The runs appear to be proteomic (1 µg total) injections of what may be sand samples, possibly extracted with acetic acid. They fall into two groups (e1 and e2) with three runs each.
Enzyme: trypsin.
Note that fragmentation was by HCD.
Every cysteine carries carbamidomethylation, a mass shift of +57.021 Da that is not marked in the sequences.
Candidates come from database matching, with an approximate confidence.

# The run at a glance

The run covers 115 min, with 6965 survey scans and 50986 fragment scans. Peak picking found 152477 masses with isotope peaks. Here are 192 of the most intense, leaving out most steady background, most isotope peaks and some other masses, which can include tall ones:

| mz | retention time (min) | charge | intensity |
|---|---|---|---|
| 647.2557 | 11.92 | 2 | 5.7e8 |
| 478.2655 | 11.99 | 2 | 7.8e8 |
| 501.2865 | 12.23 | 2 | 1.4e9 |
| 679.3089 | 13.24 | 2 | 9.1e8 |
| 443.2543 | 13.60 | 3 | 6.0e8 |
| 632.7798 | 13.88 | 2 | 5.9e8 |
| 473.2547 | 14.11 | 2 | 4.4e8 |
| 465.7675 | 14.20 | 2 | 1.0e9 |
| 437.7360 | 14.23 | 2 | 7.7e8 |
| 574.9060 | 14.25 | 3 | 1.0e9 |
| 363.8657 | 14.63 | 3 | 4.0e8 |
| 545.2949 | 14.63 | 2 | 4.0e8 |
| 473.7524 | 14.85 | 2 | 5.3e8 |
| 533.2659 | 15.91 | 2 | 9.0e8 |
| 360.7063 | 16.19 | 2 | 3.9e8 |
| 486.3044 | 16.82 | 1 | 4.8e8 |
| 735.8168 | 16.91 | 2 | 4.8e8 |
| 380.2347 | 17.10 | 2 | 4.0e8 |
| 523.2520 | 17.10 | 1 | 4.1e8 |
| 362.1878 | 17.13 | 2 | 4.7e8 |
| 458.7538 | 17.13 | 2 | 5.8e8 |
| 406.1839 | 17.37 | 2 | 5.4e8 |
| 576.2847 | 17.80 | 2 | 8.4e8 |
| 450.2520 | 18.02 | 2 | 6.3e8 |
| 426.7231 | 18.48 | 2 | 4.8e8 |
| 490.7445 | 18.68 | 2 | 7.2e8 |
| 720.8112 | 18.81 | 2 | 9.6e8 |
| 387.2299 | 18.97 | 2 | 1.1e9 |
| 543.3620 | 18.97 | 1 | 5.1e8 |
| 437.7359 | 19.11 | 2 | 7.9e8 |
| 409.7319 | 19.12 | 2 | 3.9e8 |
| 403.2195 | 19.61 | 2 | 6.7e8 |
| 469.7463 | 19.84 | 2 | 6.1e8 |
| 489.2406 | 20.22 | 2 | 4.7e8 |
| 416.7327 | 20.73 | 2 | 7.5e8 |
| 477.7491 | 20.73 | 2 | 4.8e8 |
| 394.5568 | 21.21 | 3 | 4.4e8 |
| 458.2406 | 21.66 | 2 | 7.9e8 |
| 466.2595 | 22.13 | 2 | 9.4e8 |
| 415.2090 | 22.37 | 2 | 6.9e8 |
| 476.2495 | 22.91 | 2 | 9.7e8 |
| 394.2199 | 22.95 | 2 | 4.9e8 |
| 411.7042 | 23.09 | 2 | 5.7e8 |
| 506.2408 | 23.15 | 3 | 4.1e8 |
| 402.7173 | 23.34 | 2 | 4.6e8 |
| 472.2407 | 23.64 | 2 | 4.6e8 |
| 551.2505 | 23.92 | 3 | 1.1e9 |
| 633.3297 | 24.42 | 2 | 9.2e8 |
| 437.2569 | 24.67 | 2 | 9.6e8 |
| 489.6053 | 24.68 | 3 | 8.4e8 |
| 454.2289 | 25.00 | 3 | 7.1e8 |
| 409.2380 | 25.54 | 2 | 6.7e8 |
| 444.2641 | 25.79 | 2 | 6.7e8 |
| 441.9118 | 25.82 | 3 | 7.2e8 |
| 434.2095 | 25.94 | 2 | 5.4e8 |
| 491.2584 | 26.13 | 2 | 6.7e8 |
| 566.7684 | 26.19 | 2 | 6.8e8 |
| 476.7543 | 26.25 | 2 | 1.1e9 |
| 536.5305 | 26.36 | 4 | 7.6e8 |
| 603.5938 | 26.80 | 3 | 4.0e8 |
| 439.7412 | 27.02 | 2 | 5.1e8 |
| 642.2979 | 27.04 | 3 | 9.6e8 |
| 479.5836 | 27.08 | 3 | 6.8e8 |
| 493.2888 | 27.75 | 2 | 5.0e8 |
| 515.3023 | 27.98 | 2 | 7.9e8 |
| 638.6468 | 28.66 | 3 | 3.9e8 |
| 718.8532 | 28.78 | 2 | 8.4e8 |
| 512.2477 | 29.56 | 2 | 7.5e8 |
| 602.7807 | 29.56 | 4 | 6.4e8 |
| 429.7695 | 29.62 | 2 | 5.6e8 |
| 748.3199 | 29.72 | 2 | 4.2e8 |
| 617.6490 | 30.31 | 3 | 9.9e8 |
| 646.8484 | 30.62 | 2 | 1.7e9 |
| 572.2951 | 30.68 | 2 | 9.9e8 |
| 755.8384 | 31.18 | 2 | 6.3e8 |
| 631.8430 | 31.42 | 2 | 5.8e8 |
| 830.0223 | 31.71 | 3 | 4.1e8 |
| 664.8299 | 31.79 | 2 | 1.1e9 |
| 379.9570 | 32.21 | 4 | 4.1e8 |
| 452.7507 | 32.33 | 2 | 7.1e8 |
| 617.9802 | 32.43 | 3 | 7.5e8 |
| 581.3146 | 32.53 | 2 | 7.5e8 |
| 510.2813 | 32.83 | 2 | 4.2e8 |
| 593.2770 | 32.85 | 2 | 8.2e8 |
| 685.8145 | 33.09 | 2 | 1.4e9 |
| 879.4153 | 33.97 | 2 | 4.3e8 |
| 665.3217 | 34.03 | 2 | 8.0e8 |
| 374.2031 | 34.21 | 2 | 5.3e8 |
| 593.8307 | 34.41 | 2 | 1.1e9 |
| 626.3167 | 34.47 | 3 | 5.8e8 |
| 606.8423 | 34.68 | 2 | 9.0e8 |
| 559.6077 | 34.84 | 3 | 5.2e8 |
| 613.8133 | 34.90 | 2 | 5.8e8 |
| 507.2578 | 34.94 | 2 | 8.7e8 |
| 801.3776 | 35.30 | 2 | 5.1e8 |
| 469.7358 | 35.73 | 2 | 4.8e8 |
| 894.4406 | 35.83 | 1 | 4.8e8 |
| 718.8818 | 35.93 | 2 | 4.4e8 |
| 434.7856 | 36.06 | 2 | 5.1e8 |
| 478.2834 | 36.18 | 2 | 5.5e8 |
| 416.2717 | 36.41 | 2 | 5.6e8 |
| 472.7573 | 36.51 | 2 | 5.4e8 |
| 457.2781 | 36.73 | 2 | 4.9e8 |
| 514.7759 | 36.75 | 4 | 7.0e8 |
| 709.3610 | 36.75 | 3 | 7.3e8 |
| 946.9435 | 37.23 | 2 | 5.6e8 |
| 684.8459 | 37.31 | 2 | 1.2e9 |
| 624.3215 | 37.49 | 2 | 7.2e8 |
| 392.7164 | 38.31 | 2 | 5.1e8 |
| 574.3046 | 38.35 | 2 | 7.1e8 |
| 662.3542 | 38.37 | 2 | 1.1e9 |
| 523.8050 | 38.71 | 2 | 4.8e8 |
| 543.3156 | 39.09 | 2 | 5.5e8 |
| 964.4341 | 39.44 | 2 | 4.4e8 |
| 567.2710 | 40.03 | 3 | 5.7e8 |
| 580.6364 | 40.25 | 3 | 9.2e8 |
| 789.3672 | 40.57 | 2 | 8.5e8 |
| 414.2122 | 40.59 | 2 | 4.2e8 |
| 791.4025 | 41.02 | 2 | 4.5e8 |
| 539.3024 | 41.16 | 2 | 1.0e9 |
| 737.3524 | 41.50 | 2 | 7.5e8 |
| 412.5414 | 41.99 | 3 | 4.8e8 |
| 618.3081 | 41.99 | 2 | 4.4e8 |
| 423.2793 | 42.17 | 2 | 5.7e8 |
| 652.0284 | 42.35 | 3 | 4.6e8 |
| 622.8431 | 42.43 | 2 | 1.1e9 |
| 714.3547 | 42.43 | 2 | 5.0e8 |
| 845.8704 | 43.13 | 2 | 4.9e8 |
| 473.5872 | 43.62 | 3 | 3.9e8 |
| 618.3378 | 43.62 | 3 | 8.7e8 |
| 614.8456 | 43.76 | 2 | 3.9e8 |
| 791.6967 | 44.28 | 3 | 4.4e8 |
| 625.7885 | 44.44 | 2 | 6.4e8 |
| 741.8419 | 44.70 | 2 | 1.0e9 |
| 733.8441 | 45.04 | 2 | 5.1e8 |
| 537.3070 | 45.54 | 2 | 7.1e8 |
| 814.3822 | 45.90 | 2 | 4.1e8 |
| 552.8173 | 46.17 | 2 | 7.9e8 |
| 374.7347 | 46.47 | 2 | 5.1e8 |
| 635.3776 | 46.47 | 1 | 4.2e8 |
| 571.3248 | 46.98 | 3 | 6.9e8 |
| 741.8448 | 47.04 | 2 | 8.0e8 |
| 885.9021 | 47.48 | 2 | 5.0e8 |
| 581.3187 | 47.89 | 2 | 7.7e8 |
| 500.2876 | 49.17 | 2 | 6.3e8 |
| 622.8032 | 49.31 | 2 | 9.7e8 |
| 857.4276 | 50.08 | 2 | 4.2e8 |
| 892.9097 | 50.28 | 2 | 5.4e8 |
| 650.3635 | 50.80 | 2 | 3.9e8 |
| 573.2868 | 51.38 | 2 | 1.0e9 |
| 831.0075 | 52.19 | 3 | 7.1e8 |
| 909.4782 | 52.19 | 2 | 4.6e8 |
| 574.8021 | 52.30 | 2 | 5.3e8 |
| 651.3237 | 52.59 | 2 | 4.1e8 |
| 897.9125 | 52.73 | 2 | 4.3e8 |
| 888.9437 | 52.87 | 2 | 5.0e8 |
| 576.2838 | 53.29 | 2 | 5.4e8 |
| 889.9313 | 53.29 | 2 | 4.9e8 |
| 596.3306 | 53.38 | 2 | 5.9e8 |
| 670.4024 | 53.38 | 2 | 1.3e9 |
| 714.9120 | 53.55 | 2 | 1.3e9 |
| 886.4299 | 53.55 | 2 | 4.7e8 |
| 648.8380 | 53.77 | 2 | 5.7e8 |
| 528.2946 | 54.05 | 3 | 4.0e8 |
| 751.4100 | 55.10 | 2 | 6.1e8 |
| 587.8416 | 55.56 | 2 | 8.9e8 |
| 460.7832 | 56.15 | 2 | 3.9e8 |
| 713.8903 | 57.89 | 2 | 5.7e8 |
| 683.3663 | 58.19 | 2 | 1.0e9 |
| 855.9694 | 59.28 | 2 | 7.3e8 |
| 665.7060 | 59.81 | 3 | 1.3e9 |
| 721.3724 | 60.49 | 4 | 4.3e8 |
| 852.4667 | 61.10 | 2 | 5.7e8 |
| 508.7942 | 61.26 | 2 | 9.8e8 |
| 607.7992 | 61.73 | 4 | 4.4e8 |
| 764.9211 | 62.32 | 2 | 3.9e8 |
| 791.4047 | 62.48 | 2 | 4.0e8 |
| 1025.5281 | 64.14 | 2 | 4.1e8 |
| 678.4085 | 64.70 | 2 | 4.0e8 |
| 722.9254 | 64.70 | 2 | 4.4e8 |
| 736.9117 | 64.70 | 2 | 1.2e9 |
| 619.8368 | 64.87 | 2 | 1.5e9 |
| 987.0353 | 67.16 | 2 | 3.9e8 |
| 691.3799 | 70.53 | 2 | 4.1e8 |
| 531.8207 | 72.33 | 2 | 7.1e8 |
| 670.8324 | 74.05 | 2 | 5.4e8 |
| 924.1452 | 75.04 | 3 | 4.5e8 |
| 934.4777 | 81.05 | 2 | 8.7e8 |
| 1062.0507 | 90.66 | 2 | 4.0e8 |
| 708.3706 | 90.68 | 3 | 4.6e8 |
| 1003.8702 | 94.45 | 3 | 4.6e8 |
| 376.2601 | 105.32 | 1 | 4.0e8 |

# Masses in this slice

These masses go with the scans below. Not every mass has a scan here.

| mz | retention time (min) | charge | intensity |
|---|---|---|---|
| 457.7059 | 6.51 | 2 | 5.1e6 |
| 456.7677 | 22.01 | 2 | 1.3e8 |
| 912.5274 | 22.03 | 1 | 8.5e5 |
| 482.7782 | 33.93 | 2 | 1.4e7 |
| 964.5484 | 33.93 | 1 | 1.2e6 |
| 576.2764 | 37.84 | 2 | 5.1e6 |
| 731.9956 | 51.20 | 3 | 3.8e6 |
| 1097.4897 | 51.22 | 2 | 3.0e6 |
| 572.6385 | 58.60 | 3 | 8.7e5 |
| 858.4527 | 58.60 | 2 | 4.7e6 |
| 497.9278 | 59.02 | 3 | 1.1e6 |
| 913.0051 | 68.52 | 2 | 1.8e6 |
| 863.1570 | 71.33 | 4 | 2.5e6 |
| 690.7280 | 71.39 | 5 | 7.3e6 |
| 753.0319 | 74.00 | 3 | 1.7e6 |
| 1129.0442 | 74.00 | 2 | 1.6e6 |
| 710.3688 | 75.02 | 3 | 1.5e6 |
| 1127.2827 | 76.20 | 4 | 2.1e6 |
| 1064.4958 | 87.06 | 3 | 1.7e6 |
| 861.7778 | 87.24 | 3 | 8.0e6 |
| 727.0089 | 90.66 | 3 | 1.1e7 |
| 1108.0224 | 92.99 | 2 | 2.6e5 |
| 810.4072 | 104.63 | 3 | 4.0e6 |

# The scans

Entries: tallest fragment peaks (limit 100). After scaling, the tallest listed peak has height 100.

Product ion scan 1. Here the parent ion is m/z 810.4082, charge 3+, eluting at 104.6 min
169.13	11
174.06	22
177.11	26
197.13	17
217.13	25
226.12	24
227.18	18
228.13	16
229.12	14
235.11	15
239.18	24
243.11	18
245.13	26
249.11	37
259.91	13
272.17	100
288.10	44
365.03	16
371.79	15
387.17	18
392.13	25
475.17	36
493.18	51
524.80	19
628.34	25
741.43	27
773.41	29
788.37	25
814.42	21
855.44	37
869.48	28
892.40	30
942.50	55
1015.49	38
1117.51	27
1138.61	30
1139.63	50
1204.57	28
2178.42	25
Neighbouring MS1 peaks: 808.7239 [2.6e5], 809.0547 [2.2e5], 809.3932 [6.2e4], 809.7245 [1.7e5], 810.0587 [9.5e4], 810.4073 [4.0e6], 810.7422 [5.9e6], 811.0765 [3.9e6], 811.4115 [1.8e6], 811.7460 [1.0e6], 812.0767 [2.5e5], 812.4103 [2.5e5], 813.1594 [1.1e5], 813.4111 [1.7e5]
Peptide matches:
1. [Acetyl]-MNVIQNLLSAVSPQPDGDFVDK (prob. 0.90)
Assignments: 174.06 -> b1 | 288.10 -> b2 | 387.17 -> b3 | 855.44 -> b7 | 892.40 -> y8 | 1117.51 -> y10

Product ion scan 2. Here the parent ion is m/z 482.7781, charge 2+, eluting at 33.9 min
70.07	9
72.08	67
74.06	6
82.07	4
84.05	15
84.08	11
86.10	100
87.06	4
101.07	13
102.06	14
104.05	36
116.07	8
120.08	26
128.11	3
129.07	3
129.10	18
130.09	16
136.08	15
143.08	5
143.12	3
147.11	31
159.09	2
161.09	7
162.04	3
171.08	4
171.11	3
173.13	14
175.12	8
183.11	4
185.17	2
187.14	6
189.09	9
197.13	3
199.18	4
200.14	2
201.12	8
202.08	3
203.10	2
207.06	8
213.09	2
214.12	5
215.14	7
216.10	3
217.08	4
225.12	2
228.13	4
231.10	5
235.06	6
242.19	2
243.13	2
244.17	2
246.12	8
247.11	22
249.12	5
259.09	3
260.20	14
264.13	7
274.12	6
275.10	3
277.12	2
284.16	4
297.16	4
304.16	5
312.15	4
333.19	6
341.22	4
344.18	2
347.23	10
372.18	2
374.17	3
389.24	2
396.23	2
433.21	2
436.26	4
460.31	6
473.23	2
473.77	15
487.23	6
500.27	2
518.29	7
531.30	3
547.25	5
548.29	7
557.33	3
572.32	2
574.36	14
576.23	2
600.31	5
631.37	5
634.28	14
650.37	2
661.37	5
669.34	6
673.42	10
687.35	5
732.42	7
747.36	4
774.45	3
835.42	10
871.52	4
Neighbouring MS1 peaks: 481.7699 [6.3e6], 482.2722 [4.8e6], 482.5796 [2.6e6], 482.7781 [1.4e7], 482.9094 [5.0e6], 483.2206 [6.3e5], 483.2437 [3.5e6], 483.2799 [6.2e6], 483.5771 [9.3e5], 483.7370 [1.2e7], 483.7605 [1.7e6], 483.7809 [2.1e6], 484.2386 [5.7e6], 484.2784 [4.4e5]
Peptide matches:
1. QYVNLSIK (prob. 0.99)
Assignments: 72.08 -> immonium V | 84.05 -> immonium Q-NH3 | 84.08 -> immonium K-NH3 | 86.10 -> immonium L/I | 87.06 -> immonium N | 101.07 -> a1 | 129.10 -> y1-H2O | 130.09 -> y1-NH3 | 136.08 -> immonium Y | 147.11 -> y1 | 173.13 -> int. LS-CO | 183.11 -> int. LS-H2O | 200.14 -> int. NL-CO | 201.12 -> int. LS | 214.12 -> int. VN | 228.13 -> int. NL | 242.19 -> y2-H2O | 260.20 -> y2 | 264.13 -> a2 | 274.12 -> b2-H2O | 275.10 -> b2-NH3 | 347.23 -> y3 | 374.17 -> b3-NH3 | 460.31 -> y4 | 473.77 -> precursor-H2O(2+) | 487.23 -> b4-H2O | 557.33 -> y5-NH3 | 574.36 -> y5 | 600.31 -> b5-H2O | 673.42 -> y6 | 687.35 -> b6-H2O

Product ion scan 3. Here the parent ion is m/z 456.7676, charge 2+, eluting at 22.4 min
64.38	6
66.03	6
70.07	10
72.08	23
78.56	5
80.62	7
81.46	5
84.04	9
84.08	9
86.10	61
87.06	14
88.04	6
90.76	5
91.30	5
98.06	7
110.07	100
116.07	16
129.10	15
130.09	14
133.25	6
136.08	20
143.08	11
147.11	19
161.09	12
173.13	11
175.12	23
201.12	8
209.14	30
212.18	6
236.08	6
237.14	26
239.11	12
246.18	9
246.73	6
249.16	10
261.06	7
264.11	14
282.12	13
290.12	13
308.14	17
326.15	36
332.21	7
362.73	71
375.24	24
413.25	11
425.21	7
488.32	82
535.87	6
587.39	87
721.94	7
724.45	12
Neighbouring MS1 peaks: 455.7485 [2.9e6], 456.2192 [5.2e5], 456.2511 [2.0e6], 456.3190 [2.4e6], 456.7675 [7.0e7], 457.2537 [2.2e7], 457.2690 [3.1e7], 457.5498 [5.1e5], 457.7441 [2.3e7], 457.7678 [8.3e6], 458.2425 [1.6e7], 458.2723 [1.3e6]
Peptide matches:
1. STHVLSLR (prob. 0.99)
Assignments: 72.08 -> immonium V | 86.10 -> immonium L/I | 110.07 -> immonium H | 161.09 -> a2 | 173.13 -> int. LS-CO | 175.12 -> y1 | 201.12 -> int. LS | 209.14 -> int. HV-CO | 237.14 -> int. HV | 239.11 -> int. TH | 308.14 -> b3-H2O | 326.15 -> b3 | 362.73 -> y6(2+) | 375.24 -> y3 | 413.25 -> y7(2+) | 425.21 -> b4 | 488.32 -> y4 | 587.39 -> y5 | 724.45 -> y6

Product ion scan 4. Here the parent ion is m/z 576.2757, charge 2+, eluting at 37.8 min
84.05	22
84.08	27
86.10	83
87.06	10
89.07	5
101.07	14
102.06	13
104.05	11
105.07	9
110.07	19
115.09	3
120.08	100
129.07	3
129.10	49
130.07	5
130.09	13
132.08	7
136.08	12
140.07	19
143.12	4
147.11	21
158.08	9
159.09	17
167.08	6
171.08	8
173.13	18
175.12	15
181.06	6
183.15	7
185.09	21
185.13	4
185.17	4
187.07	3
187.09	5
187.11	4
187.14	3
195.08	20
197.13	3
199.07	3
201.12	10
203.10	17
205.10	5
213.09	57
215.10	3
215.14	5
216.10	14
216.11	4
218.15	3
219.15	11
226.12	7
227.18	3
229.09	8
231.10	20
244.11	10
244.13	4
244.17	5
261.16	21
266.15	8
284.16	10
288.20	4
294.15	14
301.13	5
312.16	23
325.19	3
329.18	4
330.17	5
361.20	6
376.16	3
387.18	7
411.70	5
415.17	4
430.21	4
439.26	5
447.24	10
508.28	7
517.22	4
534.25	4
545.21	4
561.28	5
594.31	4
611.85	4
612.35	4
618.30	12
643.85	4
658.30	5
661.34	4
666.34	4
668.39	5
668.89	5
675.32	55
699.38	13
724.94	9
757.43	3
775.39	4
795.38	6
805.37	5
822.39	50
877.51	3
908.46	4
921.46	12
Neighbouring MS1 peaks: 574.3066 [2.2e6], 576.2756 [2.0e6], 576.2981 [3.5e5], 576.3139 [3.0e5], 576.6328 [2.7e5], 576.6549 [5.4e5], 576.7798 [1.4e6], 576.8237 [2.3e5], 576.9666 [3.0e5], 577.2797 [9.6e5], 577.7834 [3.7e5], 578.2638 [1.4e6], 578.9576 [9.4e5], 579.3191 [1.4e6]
Peptide matches:
1. ETVFGGNWNK (prob. 0.90)
Assignments: 84.05 -> immonium E-H2O | 84.08 -> immonium K-NH3 | 87.06 -> immonium N | 102.06 -> a1 | 120.08 -> immonium F | 129.10 -> y1-H2O | 130.09 -> y1-NH3 | 147.11 -> y1 | 159.09 -> immonium W | 173.13 -> int. TV-CO | 201.12 -> int. TV | 203.10 -> a2 | 205.10 -> int. FG | 213.09 -> b2-H2O | 229.09 -> int. GGN | 231.10 -> b2 | 244.13 -> y2-NH3 | 261.16 -> y2 | 301.13 -> int. NW | 312.16 -> b3-H2O | 330.17 -> b3 | 376.16 -> int. FGGN | 411.70 -> y7(2+) | 415.17 -> int. NWN | 430.21 -> y3-NH3 | 447.24 -> y3 | 561.28 -> y4 | 618.30 -> y5 | 658.30 -> y6-NH3 | 675.32 -> y6 | 805.37 -> y7-NH3 | 822.39 -> y7 | 921.46 -> y8

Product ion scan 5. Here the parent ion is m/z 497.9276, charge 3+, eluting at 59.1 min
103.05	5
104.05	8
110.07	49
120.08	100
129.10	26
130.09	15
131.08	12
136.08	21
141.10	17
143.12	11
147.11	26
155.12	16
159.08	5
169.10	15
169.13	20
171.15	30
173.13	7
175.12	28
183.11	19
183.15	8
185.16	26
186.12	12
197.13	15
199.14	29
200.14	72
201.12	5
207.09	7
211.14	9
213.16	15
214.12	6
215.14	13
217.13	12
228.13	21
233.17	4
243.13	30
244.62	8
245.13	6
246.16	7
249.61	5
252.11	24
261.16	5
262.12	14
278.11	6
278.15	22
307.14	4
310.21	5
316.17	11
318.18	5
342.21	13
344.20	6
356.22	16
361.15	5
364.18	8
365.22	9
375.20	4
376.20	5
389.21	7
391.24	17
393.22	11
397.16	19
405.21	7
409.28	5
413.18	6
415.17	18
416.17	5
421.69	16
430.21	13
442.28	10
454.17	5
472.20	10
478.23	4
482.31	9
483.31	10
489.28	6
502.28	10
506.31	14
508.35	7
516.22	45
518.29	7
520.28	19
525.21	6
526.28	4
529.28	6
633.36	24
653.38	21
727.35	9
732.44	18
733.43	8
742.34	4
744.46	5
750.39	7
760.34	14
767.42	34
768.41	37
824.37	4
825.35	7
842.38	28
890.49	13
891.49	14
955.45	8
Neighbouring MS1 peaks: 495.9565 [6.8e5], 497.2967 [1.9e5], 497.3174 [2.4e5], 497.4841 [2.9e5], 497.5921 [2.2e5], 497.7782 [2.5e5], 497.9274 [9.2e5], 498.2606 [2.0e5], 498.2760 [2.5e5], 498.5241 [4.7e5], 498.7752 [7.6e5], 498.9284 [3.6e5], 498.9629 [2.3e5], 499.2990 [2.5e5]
Peptide matches:
1. HNYTPFVIELMK (prob. 0.99)
Assignments: 104.05 -> immonium M | 110.07 -> immonium H | 120.08 -> immonium F | 129.10 -> y1-H2O | 130.09 -> y1-NH3 | 136.08 -> immonium Y | 147.11 -> y1 | 249.61 -> b4-H2O(2+) | 252.11 -> b2 | 278.15 -> y2 | 307.14 -> b5(2+) | 342.21 -> int. VIE | 344.20 -> int. PFV | 356.22 -> int. IEL | 391.24 -> y3 | 397.16 -> b3-H2O | 415.17 -> b3 | 421.69 -> b7-NH3(2+) | 430.21 -> b7(2+) | 478.23 -> b8-NH3(2+) | 516.22 -> b4 | 520.28 -> y4 | 633.36 -> y5 | 760.34 -> b6 | 842.38 -> b7-NH3
Likely also present: NLNFLFAR [z=2] - 175.12 -> y1 | 228.13 -> b2 | 246.16 -> y2 | 393.22 -> y3 | 506.31 -> y4 | 653.38 -> y5 | 767.42 -> y6

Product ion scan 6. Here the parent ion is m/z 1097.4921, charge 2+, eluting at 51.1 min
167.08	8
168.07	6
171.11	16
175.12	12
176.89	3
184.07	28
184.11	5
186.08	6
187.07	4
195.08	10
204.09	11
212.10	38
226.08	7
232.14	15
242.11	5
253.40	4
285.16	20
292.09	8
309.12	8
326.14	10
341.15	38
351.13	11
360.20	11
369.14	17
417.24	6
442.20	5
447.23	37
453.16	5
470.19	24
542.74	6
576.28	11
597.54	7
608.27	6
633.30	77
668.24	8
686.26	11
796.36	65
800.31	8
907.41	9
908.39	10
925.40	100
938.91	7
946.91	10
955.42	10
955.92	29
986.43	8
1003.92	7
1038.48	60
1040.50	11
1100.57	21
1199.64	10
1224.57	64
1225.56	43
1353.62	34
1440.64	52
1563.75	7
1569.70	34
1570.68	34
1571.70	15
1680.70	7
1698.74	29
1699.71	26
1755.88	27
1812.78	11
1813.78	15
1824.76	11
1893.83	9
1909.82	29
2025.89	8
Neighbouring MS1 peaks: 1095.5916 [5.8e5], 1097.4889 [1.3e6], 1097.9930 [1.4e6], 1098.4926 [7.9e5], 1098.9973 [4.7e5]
Peptide matches:
1. AVNPNEESEWIEYGESQGR (prob. 0.99)
Assignments: 171.11 -> b2 | 175.12 -> y1 | 184.11 -> int. NP-CO | 187.07 -> int. GE | 212.10 -> int. NP | 232.14 -> y2 | 285.16 -> b3 | 326.14 -> int. NPN | 341.15 -> int. PNE | 360.20 -> y3 | 447.23 -> y4 | 470.19 -> int. PNEE | 576.28 -> y5 | 608.27 -> b6-NH3 | 633.30 -> y6 | 796.36 -> y7 | 907.41 -> y8-H2O | 908.39 -> y8-NH3 | 925.40 -> y8 | 946.91 -> y16-NH3(2+) | 955.42 -> y16(2+) | 1003.92 -> y17-NH3(2+) | 1038.48 -> y9 | 1224.57 -> y10 | 1353.62 -> y11 | 1440.64 -> y12 | 1569.70 -> y13 | 1680.70 -> y14-H2O | 1698.74 -> y14 | 1812.78 -> y15 | 1813.78 -> y15 M+1 | 1909.82 -> y16

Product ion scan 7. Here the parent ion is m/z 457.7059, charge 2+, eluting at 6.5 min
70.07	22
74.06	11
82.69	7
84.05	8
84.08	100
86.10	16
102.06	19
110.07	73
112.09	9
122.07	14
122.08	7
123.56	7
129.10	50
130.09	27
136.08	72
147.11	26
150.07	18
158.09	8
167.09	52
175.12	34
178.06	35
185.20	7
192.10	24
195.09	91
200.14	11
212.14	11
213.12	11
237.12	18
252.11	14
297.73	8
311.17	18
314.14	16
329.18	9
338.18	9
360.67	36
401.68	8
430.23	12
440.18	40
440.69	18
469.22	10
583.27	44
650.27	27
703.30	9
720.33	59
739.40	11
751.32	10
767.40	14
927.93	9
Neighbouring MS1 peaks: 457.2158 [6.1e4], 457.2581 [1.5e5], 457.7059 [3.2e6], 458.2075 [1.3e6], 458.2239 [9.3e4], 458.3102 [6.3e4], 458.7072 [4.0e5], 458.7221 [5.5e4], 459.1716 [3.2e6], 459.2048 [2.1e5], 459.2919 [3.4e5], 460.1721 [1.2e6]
Peptide matches:
1. GHHNMYR (prob. 0.99)
Assignments: 110.07 -> immonium H | 112.09 -> immonium R-NH3 | 136.08 -> immonium Y | 158.09 -> y1-NH3 | 167.09 -> a2 | 175.12 -> y1 | 195.09 -> b2 | 252.11 -> int. HN | 314.14 -> b3-H2O | 338.18 -> y2 | 360.67 -> y5(2+) | 469.22 -> y3 | 583.27 -> y4 | 703.30 -> y5-NH3 | 720.33 -> y5

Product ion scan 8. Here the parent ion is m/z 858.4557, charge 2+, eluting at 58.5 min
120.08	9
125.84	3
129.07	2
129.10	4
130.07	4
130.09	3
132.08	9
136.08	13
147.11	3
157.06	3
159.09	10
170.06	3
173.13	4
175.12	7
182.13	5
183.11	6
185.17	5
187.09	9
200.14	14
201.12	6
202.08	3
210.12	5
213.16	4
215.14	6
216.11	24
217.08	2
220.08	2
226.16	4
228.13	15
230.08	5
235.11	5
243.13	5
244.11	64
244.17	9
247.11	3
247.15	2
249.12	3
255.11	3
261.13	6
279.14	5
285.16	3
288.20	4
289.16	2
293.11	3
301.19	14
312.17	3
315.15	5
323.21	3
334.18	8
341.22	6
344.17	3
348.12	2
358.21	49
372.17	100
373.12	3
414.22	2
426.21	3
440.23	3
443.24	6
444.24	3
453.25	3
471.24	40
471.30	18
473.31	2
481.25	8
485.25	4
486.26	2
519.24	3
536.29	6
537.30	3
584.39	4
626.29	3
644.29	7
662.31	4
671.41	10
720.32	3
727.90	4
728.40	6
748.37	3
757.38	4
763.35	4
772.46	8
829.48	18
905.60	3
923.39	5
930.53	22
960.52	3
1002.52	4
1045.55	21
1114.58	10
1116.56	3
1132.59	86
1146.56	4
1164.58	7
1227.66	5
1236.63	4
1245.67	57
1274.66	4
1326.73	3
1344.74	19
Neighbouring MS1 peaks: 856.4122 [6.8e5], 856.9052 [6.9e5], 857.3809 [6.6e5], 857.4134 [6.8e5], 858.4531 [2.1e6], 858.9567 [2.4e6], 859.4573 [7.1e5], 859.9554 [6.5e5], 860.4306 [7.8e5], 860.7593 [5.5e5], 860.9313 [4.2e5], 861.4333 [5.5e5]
Peptide matches:
1. GWQVISDTGTSLIGGPK (prob. 0.99)
Assignments: 129.10 -> y1-H2O | 130.09 -> y1-NH3 | 147.11 -> y1 | 159.09 -> immonium W | 173.13 -> int. IS-CO | 183.11 -> int. IS-H2O | 185.17 -> int. VI-CO | 200.14 -> int. QV-CO | 201.12 -> int. IS | 213.16 -> int. VI | 216.11 -> a2 | 217.08 -> int. DT | 226.16 -> y2-H2O | 228.13 -> int. QV | 244.11 -> b2 | 244.17 -> y2 | 301.19 -> y3 | 315.15 -> int. WQ | 341.22 -> int. QVI | 344.17 -> a3 | 358.21 -> y4 | 372.17 -> b3 | 414.22 -> int. WQV | 443.24 -> a4 | 471.24 -> b4 | 471.30 -> y5 | 671.41 -> y7 | 727.90 -> y15-H2O(2+) | 728.40 -> y15-H2O(2+) M+1 | 772.46 -> y8 | 829.48 -> y9 | 930.53 -> y10 | 1045.55 -> y11 | 1114.58 -> y12-H2O | 1132.59 -> y12 | 1227.66 -> y13-H2O | 1245.67 -> y13 | 1326.73 -> y14-H2O | 1344.74 -> y14

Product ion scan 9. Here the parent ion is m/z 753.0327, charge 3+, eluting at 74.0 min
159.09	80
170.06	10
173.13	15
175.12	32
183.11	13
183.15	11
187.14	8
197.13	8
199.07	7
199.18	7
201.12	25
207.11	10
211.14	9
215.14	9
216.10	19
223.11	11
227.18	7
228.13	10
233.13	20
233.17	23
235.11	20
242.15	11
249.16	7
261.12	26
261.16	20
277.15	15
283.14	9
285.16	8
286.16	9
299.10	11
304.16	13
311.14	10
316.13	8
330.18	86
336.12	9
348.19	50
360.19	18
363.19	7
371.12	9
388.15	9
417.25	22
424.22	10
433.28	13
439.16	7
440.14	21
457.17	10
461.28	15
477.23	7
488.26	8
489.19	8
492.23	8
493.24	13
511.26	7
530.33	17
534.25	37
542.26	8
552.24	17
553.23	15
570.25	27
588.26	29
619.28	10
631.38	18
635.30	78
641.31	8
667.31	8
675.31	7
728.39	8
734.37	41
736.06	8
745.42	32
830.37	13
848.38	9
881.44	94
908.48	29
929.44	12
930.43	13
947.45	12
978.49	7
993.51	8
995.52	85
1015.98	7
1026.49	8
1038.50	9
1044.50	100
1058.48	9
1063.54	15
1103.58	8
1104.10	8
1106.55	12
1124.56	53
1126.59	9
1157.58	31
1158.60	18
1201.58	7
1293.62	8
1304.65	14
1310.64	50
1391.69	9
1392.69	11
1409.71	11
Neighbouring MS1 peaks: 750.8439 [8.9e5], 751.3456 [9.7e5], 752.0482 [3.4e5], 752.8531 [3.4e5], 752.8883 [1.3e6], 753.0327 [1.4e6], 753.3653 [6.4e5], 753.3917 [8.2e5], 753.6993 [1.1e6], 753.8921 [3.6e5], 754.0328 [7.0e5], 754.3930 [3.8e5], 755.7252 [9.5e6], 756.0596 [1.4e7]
Peptide matches:
1. QSDGSIPYVWESYNTILER (prob. 0.99)
Assignments: 159.09 -> immonium W | 175.12 -> y1 | 199.07 -> b2-NH3 | 216.10 -> b2 | 304.16 -> y2 | 360.19 -> int. PYV | 371.12 -> b4-NH3 | 388.15 -> b4 | 417.25 -> y3 | 457.17 -> b5-H2O | 530.33 -> y4 | 570.25 -> b6-H2O | 588.26 -> b6 | 631.38 -> y5 | 667.31 -> b7-H2O | 675.31 -> int. PYVWE | 728.39 -> y6-NH3 | 745.42 -> y6 | 830.37 -> b8-H2O | 848.38 -> b8 | 908.48 -> y7 | 929.44 -> b9-H2O | 930.43 -> b9-H2O M+1 | 947.45 -> b9 | 978.49 -> y8-NH3 | 995.52 -> y8 | 1106.55 -> y9-H2O | 1124.56 -> y9 | 1293.62 -> y10-NH3 | 1310.64 -> y10 | 1391.69 -> y11-H2O | 1392.69 -> y11-NH3 | 1409.71 -> y11
Likely also present: LSFLYFVTGNTDK [z=2] - 201.12 -> b2 | 348.19 -> b3 | 363.19 -> y3 | 461.28 -> b4 | 477.23 -> y4 | 534.25 -> y5 | 635.30 -> y6 | 734.37 -> y7 | 881.44 -> y8 | 1044.50 -> y9 | 1304.65 -> y11

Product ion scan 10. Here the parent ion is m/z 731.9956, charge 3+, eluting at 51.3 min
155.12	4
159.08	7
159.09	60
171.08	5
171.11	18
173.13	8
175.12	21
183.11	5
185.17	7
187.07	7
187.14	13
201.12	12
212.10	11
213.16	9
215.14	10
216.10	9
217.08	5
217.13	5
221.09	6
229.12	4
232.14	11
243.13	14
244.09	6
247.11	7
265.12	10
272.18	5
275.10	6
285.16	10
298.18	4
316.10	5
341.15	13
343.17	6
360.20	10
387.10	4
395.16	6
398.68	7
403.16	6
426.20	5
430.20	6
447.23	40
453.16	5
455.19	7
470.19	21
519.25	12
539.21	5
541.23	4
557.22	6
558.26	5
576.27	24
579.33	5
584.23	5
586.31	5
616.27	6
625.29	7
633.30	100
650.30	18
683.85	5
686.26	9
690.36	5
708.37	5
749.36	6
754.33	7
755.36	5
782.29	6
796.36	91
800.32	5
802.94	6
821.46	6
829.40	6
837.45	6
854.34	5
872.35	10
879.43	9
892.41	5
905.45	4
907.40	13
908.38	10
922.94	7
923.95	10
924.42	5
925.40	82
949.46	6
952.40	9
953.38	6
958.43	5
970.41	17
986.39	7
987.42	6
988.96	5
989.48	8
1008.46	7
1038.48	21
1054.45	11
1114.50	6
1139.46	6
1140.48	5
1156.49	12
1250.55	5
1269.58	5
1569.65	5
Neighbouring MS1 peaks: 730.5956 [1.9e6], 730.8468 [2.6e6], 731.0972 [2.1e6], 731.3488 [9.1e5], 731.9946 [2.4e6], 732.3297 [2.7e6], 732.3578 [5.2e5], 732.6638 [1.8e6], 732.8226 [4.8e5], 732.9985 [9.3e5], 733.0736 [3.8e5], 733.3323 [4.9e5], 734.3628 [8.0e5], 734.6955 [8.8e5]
The same neutral mass as scan 6, at another charge and at about the same time. Shared peaks include that scan's y2, y3, y4, y5, y6, y7, y8 and y9.
Peptide matches:
1. AVNPNEESEWIEYGESQGR (prob. 0.99)
Assignments: 159.08 -> int. GE-CO | 159.09 -> immonium W | 171.11 -> b2 | 175.12 -> y1 | 187.07 -> int. GE | 212.10 -> int. NP | 215.14 -> int. IE-CO | 216.10 -> int. SQ | 217.08 -> int. ES | 221.09 -> int. YG | 232.14 -> y2 | 243.13 -> int. IE | 244.09 -> int. NE | 285.16 -> b3 | 341.15 -> int. PNE | 343.17 -> y3-NH3 | 360.20 -> y3 | 398.68 -> y7(2+) | 403.16 -> int. SEW | 430.20 -> y4-NH3 | 447.23 -> y4 | 455.19 -> int. NPNE | 470.19 -> int. PNEE | 557.22 -> int. PNEES | 558.26 -> y5-H2O | 576.27 -> y5 | 616.27 -> y6-NH3 | 625.29 -> b6 | 633.30 -> y6 | 686.26 -> int. PNEESE | 754.33 -> b7 | 796.36 -> y7 | 907.40 -> y8-H2O | 925.40 -> y8 | 952.40 -> b9-H2O | 953.38 -> b9-NH3 | 970.41 -> b9 | 1038.48 -> y9 | 1139.46 -> b10-NH3 | 1156.49 -> b10 | 1269.58 -> b11

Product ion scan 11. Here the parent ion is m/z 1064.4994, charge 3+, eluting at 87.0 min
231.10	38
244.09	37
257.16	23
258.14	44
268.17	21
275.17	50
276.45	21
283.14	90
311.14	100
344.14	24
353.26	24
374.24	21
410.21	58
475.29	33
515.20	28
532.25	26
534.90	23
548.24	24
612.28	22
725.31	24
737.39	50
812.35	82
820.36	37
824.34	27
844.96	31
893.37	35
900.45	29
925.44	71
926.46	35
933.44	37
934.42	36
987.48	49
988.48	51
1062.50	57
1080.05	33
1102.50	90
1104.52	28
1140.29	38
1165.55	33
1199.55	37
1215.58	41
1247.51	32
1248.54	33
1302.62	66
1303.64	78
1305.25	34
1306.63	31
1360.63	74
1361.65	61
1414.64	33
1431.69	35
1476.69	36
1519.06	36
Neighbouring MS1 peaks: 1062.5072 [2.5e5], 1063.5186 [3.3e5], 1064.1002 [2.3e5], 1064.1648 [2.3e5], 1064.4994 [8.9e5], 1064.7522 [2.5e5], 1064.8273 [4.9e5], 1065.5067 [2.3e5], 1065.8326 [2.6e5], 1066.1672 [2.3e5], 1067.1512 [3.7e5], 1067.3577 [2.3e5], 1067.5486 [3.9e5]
Peptide matches:
1. FYVMNGENYELIDTAQSIDSYFDTVQK selected as M+1 (prob. 0.85)
Assignments: 257.16 -> y2-H2O | 258.14 -> y2-NH3 | 275.17 -> y2 | 283.14 -> a2 | 311.14 -> b2 | 374.24 -> y3 | 410.21 -> b3 | 475.29 -> y4 | 737.39 -> y6 | 824.34 -> b7-NH3 | 900.45 -> y7 | 987.48 -> y8 | 988.48 -> y8 M+1 | 1102.50 -> y9 | 1215.58 -> y10 | 1247.51 -> b10 | 1302.62 -> y11

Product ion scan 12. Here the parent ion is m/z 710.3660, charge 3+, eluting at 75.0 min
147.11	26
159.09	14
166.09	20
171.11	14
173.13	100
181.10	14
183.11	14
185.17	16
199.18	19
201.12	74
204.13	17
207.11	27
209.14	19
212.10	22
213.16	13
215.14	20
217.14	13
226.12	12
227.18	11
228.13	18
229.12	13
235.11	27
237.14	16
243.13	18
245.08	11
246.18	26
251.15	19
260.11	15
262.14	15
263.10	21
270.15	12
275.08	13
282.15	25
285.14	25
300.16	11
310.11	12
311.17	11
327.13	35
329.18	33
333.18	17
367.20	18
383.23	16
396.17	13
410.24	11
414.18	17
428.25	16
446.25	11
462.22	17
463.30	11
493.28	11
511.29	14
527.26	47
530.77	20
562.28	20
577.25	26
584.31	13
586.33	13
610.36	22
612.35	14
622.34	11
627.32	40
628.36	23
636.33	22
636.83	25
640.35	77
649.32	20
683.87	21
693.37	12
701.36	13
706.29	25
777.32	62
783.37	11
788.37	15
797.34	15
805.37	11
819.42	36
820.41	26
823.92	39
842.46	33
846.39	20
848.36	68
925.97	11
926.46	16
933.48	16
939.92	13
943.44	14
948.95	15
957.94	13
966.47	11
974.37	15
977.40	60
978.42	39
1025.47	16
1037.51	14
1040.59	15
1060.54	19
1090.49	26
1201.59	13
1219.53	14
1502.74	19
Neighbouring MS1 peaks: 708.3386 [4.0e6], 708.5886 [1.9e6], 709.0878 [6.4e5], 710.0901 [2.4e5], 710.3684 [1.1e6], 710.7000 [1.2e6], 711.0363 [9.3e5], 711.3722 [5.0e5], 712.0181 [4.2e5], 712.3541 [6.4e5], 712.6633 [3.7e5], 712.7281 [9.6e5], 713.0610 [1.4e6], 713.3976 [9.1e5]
Peptide matches:
1. HVLIHNQPTSGSLFDFGLF (prob. 0.80)
Assignments: 166.09 -> y1 | 209.14 -> a2 | 237.14 -> b2 | 463.30 -> b4 | 584.31 -> b11-NH3(2+) | 627.32 -> b12-H2O(2+) | 636.33 -> b12(2+) | 636.83 -> b12(2+) M+1 | 683.87 -> b13-H2O(2+) | 823.92 -> b15(2+) | 842.46 -> b7 | 925.97 -> b17(2+) | 926.46 -> b17(2+) M+1

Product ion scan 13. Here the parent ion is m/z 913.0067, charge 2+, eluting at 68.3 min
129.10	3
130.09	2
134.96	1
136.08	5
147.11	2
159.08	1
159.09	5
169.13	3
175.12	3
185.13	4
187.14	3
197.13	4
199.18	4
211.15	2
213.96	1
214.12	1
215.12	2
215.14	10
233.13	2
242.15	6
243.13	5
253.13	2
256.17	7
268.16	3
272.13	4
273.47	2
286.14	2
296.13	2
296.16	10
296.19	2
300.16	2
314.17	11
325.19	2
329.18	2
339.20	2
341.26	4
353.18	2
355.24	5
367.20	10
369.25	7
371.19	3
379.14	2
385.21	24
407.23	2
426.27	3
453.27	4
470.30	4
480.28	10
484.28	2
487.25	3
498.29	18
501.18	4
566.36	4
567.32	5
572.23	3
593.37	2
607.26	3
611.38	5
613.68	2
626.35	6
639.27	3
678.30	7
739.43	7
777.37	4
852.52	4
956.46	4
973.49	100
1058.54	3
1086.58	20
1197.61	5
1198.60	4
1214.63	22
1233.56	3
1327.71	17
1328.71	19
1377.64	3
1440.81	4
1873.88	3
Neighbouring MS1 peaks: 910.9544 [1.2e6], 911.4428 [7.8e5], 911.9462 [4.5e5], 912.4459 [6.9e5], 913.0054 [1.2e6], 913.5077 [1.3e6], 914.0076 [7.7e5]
Peptide matches:
1. EIAALLQIPVVAGTCNR (prob. 0.99)
Assignments: 169.13 -> int. PV-CO | 175.12 -> y1 | 185.13 -> int. IA | 197.13 -> int. PV | 211.15 -> int. IP | 215.14 -> a2 | 242.15 -> int. LQ | 243.13 -> b2 | 256.17 -> int. IAA | 296.16 -> b3-H2O | 314.17 -> b3 | 329.18 -> int. VAGT | 339.20 -> int. QIP | 355.24 -> int. LLQ | 367.20 -> b4-H2O | 369.25 -> int. IAAL | 385.21 -> b4 | 426.27 -> int. ALLQ | 480.28 -> b5-H2O | 487.25 -> y9(2+) | 498.29 -> b5 | 593.37 -> b6-H2O | 607.26 -> y5 | 611.38 -> b6 | 678.30 -> y6 | 739.43 -> b7 | 777.37 -> y7 | 852.52 -> b8 | 956.46 -> y9-NH3 | 973.49 -> y9 | 1086.58 -> y10 | 1197.61 -> y11-NH3 | 1214.63 -> y11 | 1327.71 -> y12 | 1328.71 -> y12 M+1 | 1440.81 -> y13

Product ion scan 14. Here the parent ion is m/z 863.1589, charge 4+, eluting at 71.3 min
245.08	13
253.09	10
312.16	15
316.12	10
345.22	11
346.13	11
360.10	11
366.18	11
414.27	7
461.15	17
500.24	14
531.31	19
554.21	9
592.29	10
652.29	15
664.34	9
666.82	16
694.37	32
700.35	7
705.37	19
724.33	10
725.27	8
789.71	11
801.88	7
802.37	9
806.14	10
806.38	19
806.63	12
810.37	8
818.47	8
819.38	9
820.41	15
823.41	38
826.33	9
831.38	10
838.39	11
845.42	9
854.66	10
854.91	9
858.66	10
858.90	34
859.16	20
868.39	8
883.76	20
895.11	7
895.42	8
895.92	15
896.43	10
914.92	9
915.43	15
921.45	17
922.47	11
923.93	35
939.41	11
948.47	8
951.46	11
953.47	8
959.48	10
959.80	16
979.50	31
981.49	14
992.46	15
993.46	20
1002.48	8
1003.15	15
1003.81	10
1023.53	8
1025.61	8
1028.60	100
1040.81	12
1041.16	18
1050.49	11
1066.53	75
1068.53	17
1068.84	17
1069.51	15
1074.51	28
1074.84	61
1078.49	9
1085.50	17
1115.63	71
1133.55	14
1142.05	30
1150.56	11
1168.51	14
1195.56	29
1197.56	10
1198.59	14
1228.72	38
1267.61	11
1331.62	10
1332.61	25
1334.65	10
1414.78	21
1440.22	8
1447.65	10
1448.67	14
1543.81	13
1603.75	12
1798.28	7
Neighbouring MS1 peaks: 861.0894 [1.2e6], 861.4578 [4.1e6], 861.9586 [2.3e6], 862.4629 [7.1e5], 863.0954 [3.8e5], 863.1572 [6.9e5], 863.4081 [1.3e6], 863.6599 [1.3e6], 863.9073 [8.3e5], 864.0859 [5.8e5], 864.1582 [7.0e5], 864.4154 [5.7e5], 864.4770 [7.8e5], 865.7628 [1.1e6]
Peptide matches:
1. EVTDEDIDHIISVHGWGVDHESGVEYWIGR (prob. 0.99)
Assignments: 312.16 -> b3-H2O | 345.22 -> y3 | 346.13 -> int. TDE | 360.10 -> int. DED | 366.18 -> int. IDH | 461.15 -> int. TDED | 531.31 -> y4 | 666.82 -> y11(2+) | 694.37 -> y5 | 724.33 -> y12(2+) | 802.37 -> b14(2+) | 806.38 -> y6-NH3 | 823.41 -> y6 | 858.66 -> precursor-H2O(4+) | 858.90 -> precursor-NH3(4+) | 859.16 -> precursor-NH3(4+) M+1 | 895.42 -> y15(2+) | 895.92 -> y15(2+) M+1 | 914.92 -> b16-H2O(2+) | 915.43 -> y16-NH3(2+) | 922.47 -> y7 | 923.93 -> b16(2+) | 979.50 -> y8 | 992.46 -> y17(2+) | 1002.48 -> y26(3+) | 1040.81 -> y27(3+) | 1050.49 -> b19-H2O(2+) | 1066.53 -> y9 | 1074.51 -> y28(3+) | 1074.84 -> y28(3+) M+1 | 1085.50 -> y19(2+) | 1133.55 -> y20-NH3(2+) | 1142.05 -> y20(2+) | 1195.56 -> y10 | 1198.59 -> y21(2+) | 1332.61 -> y11 | 1447.65 -> y12 | 1448.67 -> b13-H2O | 1603.75 -> b14

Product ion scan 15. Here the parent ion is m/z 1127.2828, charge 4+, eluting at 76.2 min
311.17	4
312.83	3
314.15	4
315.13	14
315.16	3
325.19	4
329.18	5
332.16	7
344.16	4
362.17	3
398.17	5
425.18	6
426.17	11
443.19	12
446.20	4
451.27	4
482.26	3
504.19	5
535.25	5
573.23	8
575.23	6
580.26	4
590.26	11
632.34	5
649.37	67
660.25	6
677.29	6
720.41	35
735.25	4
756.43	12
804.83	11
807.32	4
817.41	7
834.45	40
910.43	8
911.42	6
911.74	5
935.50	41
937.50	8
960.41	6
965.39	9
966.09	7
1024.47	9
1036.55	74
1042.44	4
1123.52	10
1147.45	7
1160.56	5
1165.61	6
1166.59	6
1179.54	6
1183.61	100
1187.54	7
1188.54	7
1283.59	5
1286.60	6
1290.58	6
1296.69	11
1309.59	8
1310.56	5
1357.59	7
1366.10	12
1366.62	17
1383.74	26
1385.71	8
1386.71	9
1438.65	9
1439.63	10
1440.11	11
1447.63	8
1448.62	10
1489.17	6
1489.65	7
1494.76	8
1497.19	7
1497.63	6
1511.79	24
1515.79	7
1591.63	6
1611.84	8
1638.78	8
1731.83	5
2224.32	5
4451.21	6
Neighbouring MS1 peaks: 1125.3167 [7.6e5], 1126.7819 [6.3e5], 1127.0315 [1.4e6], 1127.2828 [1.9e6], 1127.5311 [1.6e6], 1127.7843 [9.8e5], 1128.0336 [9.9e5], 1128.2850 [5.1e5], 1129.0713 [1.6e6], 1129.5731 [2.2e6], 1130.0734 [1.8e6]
Peptide matches:
1. QDAQFSCQQACGNLVSIHSIEENNYVQSLFTTNAPTYIR selected as M+2 (prob. 0.90)
Assignments: 311.17 -> int. QSL-H2O | 315.13 -> b3 | 315.16 -> int. VQS | 325.19 -> y5(2+) | 329.18 -> int. QSL | 425.18 -> b4-H2O | 426.17 -> b4-NH3 | 443.19 -> b4 | 451.27 -> y3 | 504.19 -> int. SCQQ | 573.23 -> b5-NH3 | 590.26 -> b5 | 632.34 -> y5-NH3 | 649.37 -> y5 | 660.25 -> b6-NH3 | 677.29 -> b6 | 720.41 -> y6 | 817.41 -> y7-NH3 | 834.45 -> y7 | 935.50 -> y8 | 965.39 -> b8 | 1036.55 -> y9 | 1147.45 -> b10-NH3 | 1165.61 -> y10-H2O | 1166.59 -> y10-NH3 | 1183.61 -> y10 | 1187.54 -> b21(2+) | 1296.69 -> y11 | 1357.59 -> b24-NH3(2+) | 1366.10 -> b24(2+) | 1383.74 -> y12 | 1438.65 -> b25-H2O(2+) | 1447.63 -> b25(2+) | 1494.76 -> y13-NH3 | 1497.19 -> b26(2+) | 1511.79 -> y13 | 1591.63 -> b14-NH3

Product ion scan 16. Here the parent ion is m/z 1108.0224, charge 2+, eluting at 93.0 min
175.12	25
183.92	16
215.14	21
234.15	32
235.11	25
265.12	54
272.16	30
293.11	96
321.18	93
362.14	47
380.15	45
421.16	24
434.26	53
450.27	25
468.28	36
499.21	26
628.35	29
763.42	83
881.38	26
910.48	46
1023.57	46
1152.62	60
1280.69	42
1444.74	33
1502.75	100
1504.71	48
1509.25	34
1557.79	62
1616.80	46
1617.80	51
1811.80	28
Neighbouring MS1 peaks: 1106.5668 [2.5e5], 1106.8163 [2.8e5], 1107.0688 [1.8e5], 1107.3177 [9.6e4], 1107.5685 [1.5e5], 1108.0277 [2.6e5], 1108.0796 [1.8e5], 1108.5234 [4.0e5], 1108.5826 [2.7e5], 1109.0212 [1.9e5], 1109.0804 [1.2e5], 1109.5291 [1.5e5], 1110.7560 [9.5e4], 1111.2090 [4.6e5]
Peptide matches:
1. YESFMNYQELFSELLSSK (prob. 0.99)
Assignments: 234.15 -> y2 | 235.11 -> int. SF | 265.12 -> a2 | 293.11 -> b2 | 321.18 -> y3 | 362.14 -> b3-H2O | 380.15 -> b3 | 434.26 -> y4 | 763.42 -> y7 | 910.48 -> y8 | 1023.57 -> y9 | 1152.62 -> y10 | 1280.69 -> y11 | 1557.79 -> y13

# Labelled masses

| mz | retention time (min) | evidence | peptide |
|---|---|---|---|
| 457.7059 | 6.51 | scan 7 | GHHNMYR |
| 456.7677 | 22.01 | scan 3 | STHVLSLR |
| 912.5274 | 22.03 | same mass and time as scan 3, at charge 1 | STHVLSLR |
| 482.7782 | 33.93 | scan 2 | QYVNLSIK |
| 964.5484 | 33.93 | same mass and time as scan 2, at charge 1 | QYVNLSIK |
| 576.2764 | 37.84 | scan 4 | ETVFGGNWNK |
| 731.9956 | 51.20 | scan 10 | AVNPNEESEWIEYGESQGR |
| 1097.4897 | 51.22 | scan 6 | AVNPNEESEWIEYGESQGR |
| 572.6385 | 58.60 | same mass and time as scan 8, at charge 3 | GWQVISDTGTSLIGGPK |
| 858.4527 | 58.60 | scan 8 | GWQVISDTGTSLIGGPK |
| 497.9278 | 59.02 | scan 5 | HNYTPFVIELMK |
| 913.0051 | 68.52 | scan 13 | EIAALLQIPVVAGTCNR |
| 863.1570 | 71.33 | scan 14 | EVTDEDIDHIISVHGWGVDHESGVEYWIGR |
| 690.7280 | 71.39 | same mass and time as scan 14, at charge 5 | EVTDEDIDHIISVHGWGVDHESGVEYWIGR |
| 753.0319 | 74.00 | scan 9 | QSDGSIPYVWESYNTILER |
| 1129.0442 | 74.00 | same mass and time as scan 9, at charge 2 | QSDGSIPYVWESYNTILER |
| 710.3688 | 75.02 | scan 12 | HVLIHNQPTSGSLFDFGLF (uncertain) |
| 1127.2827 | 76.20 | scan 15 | QDAQFSCQQACGNLVSIHSIEENNYVQSLFTTNAPTYIR selected as M+2 |
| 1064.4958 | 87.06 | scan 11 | FYVMNGENYELIDTAQSIDSYFDTVQK selected as M+1 |
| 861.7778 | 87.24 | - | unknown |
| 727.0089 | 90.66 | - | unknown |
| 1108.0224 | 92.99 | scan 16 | YESFMNYQELFSELLSSK |
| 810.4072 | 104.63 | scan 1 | [Acetyl]-MNVIQNLLSAVSPQPDGDFVDK |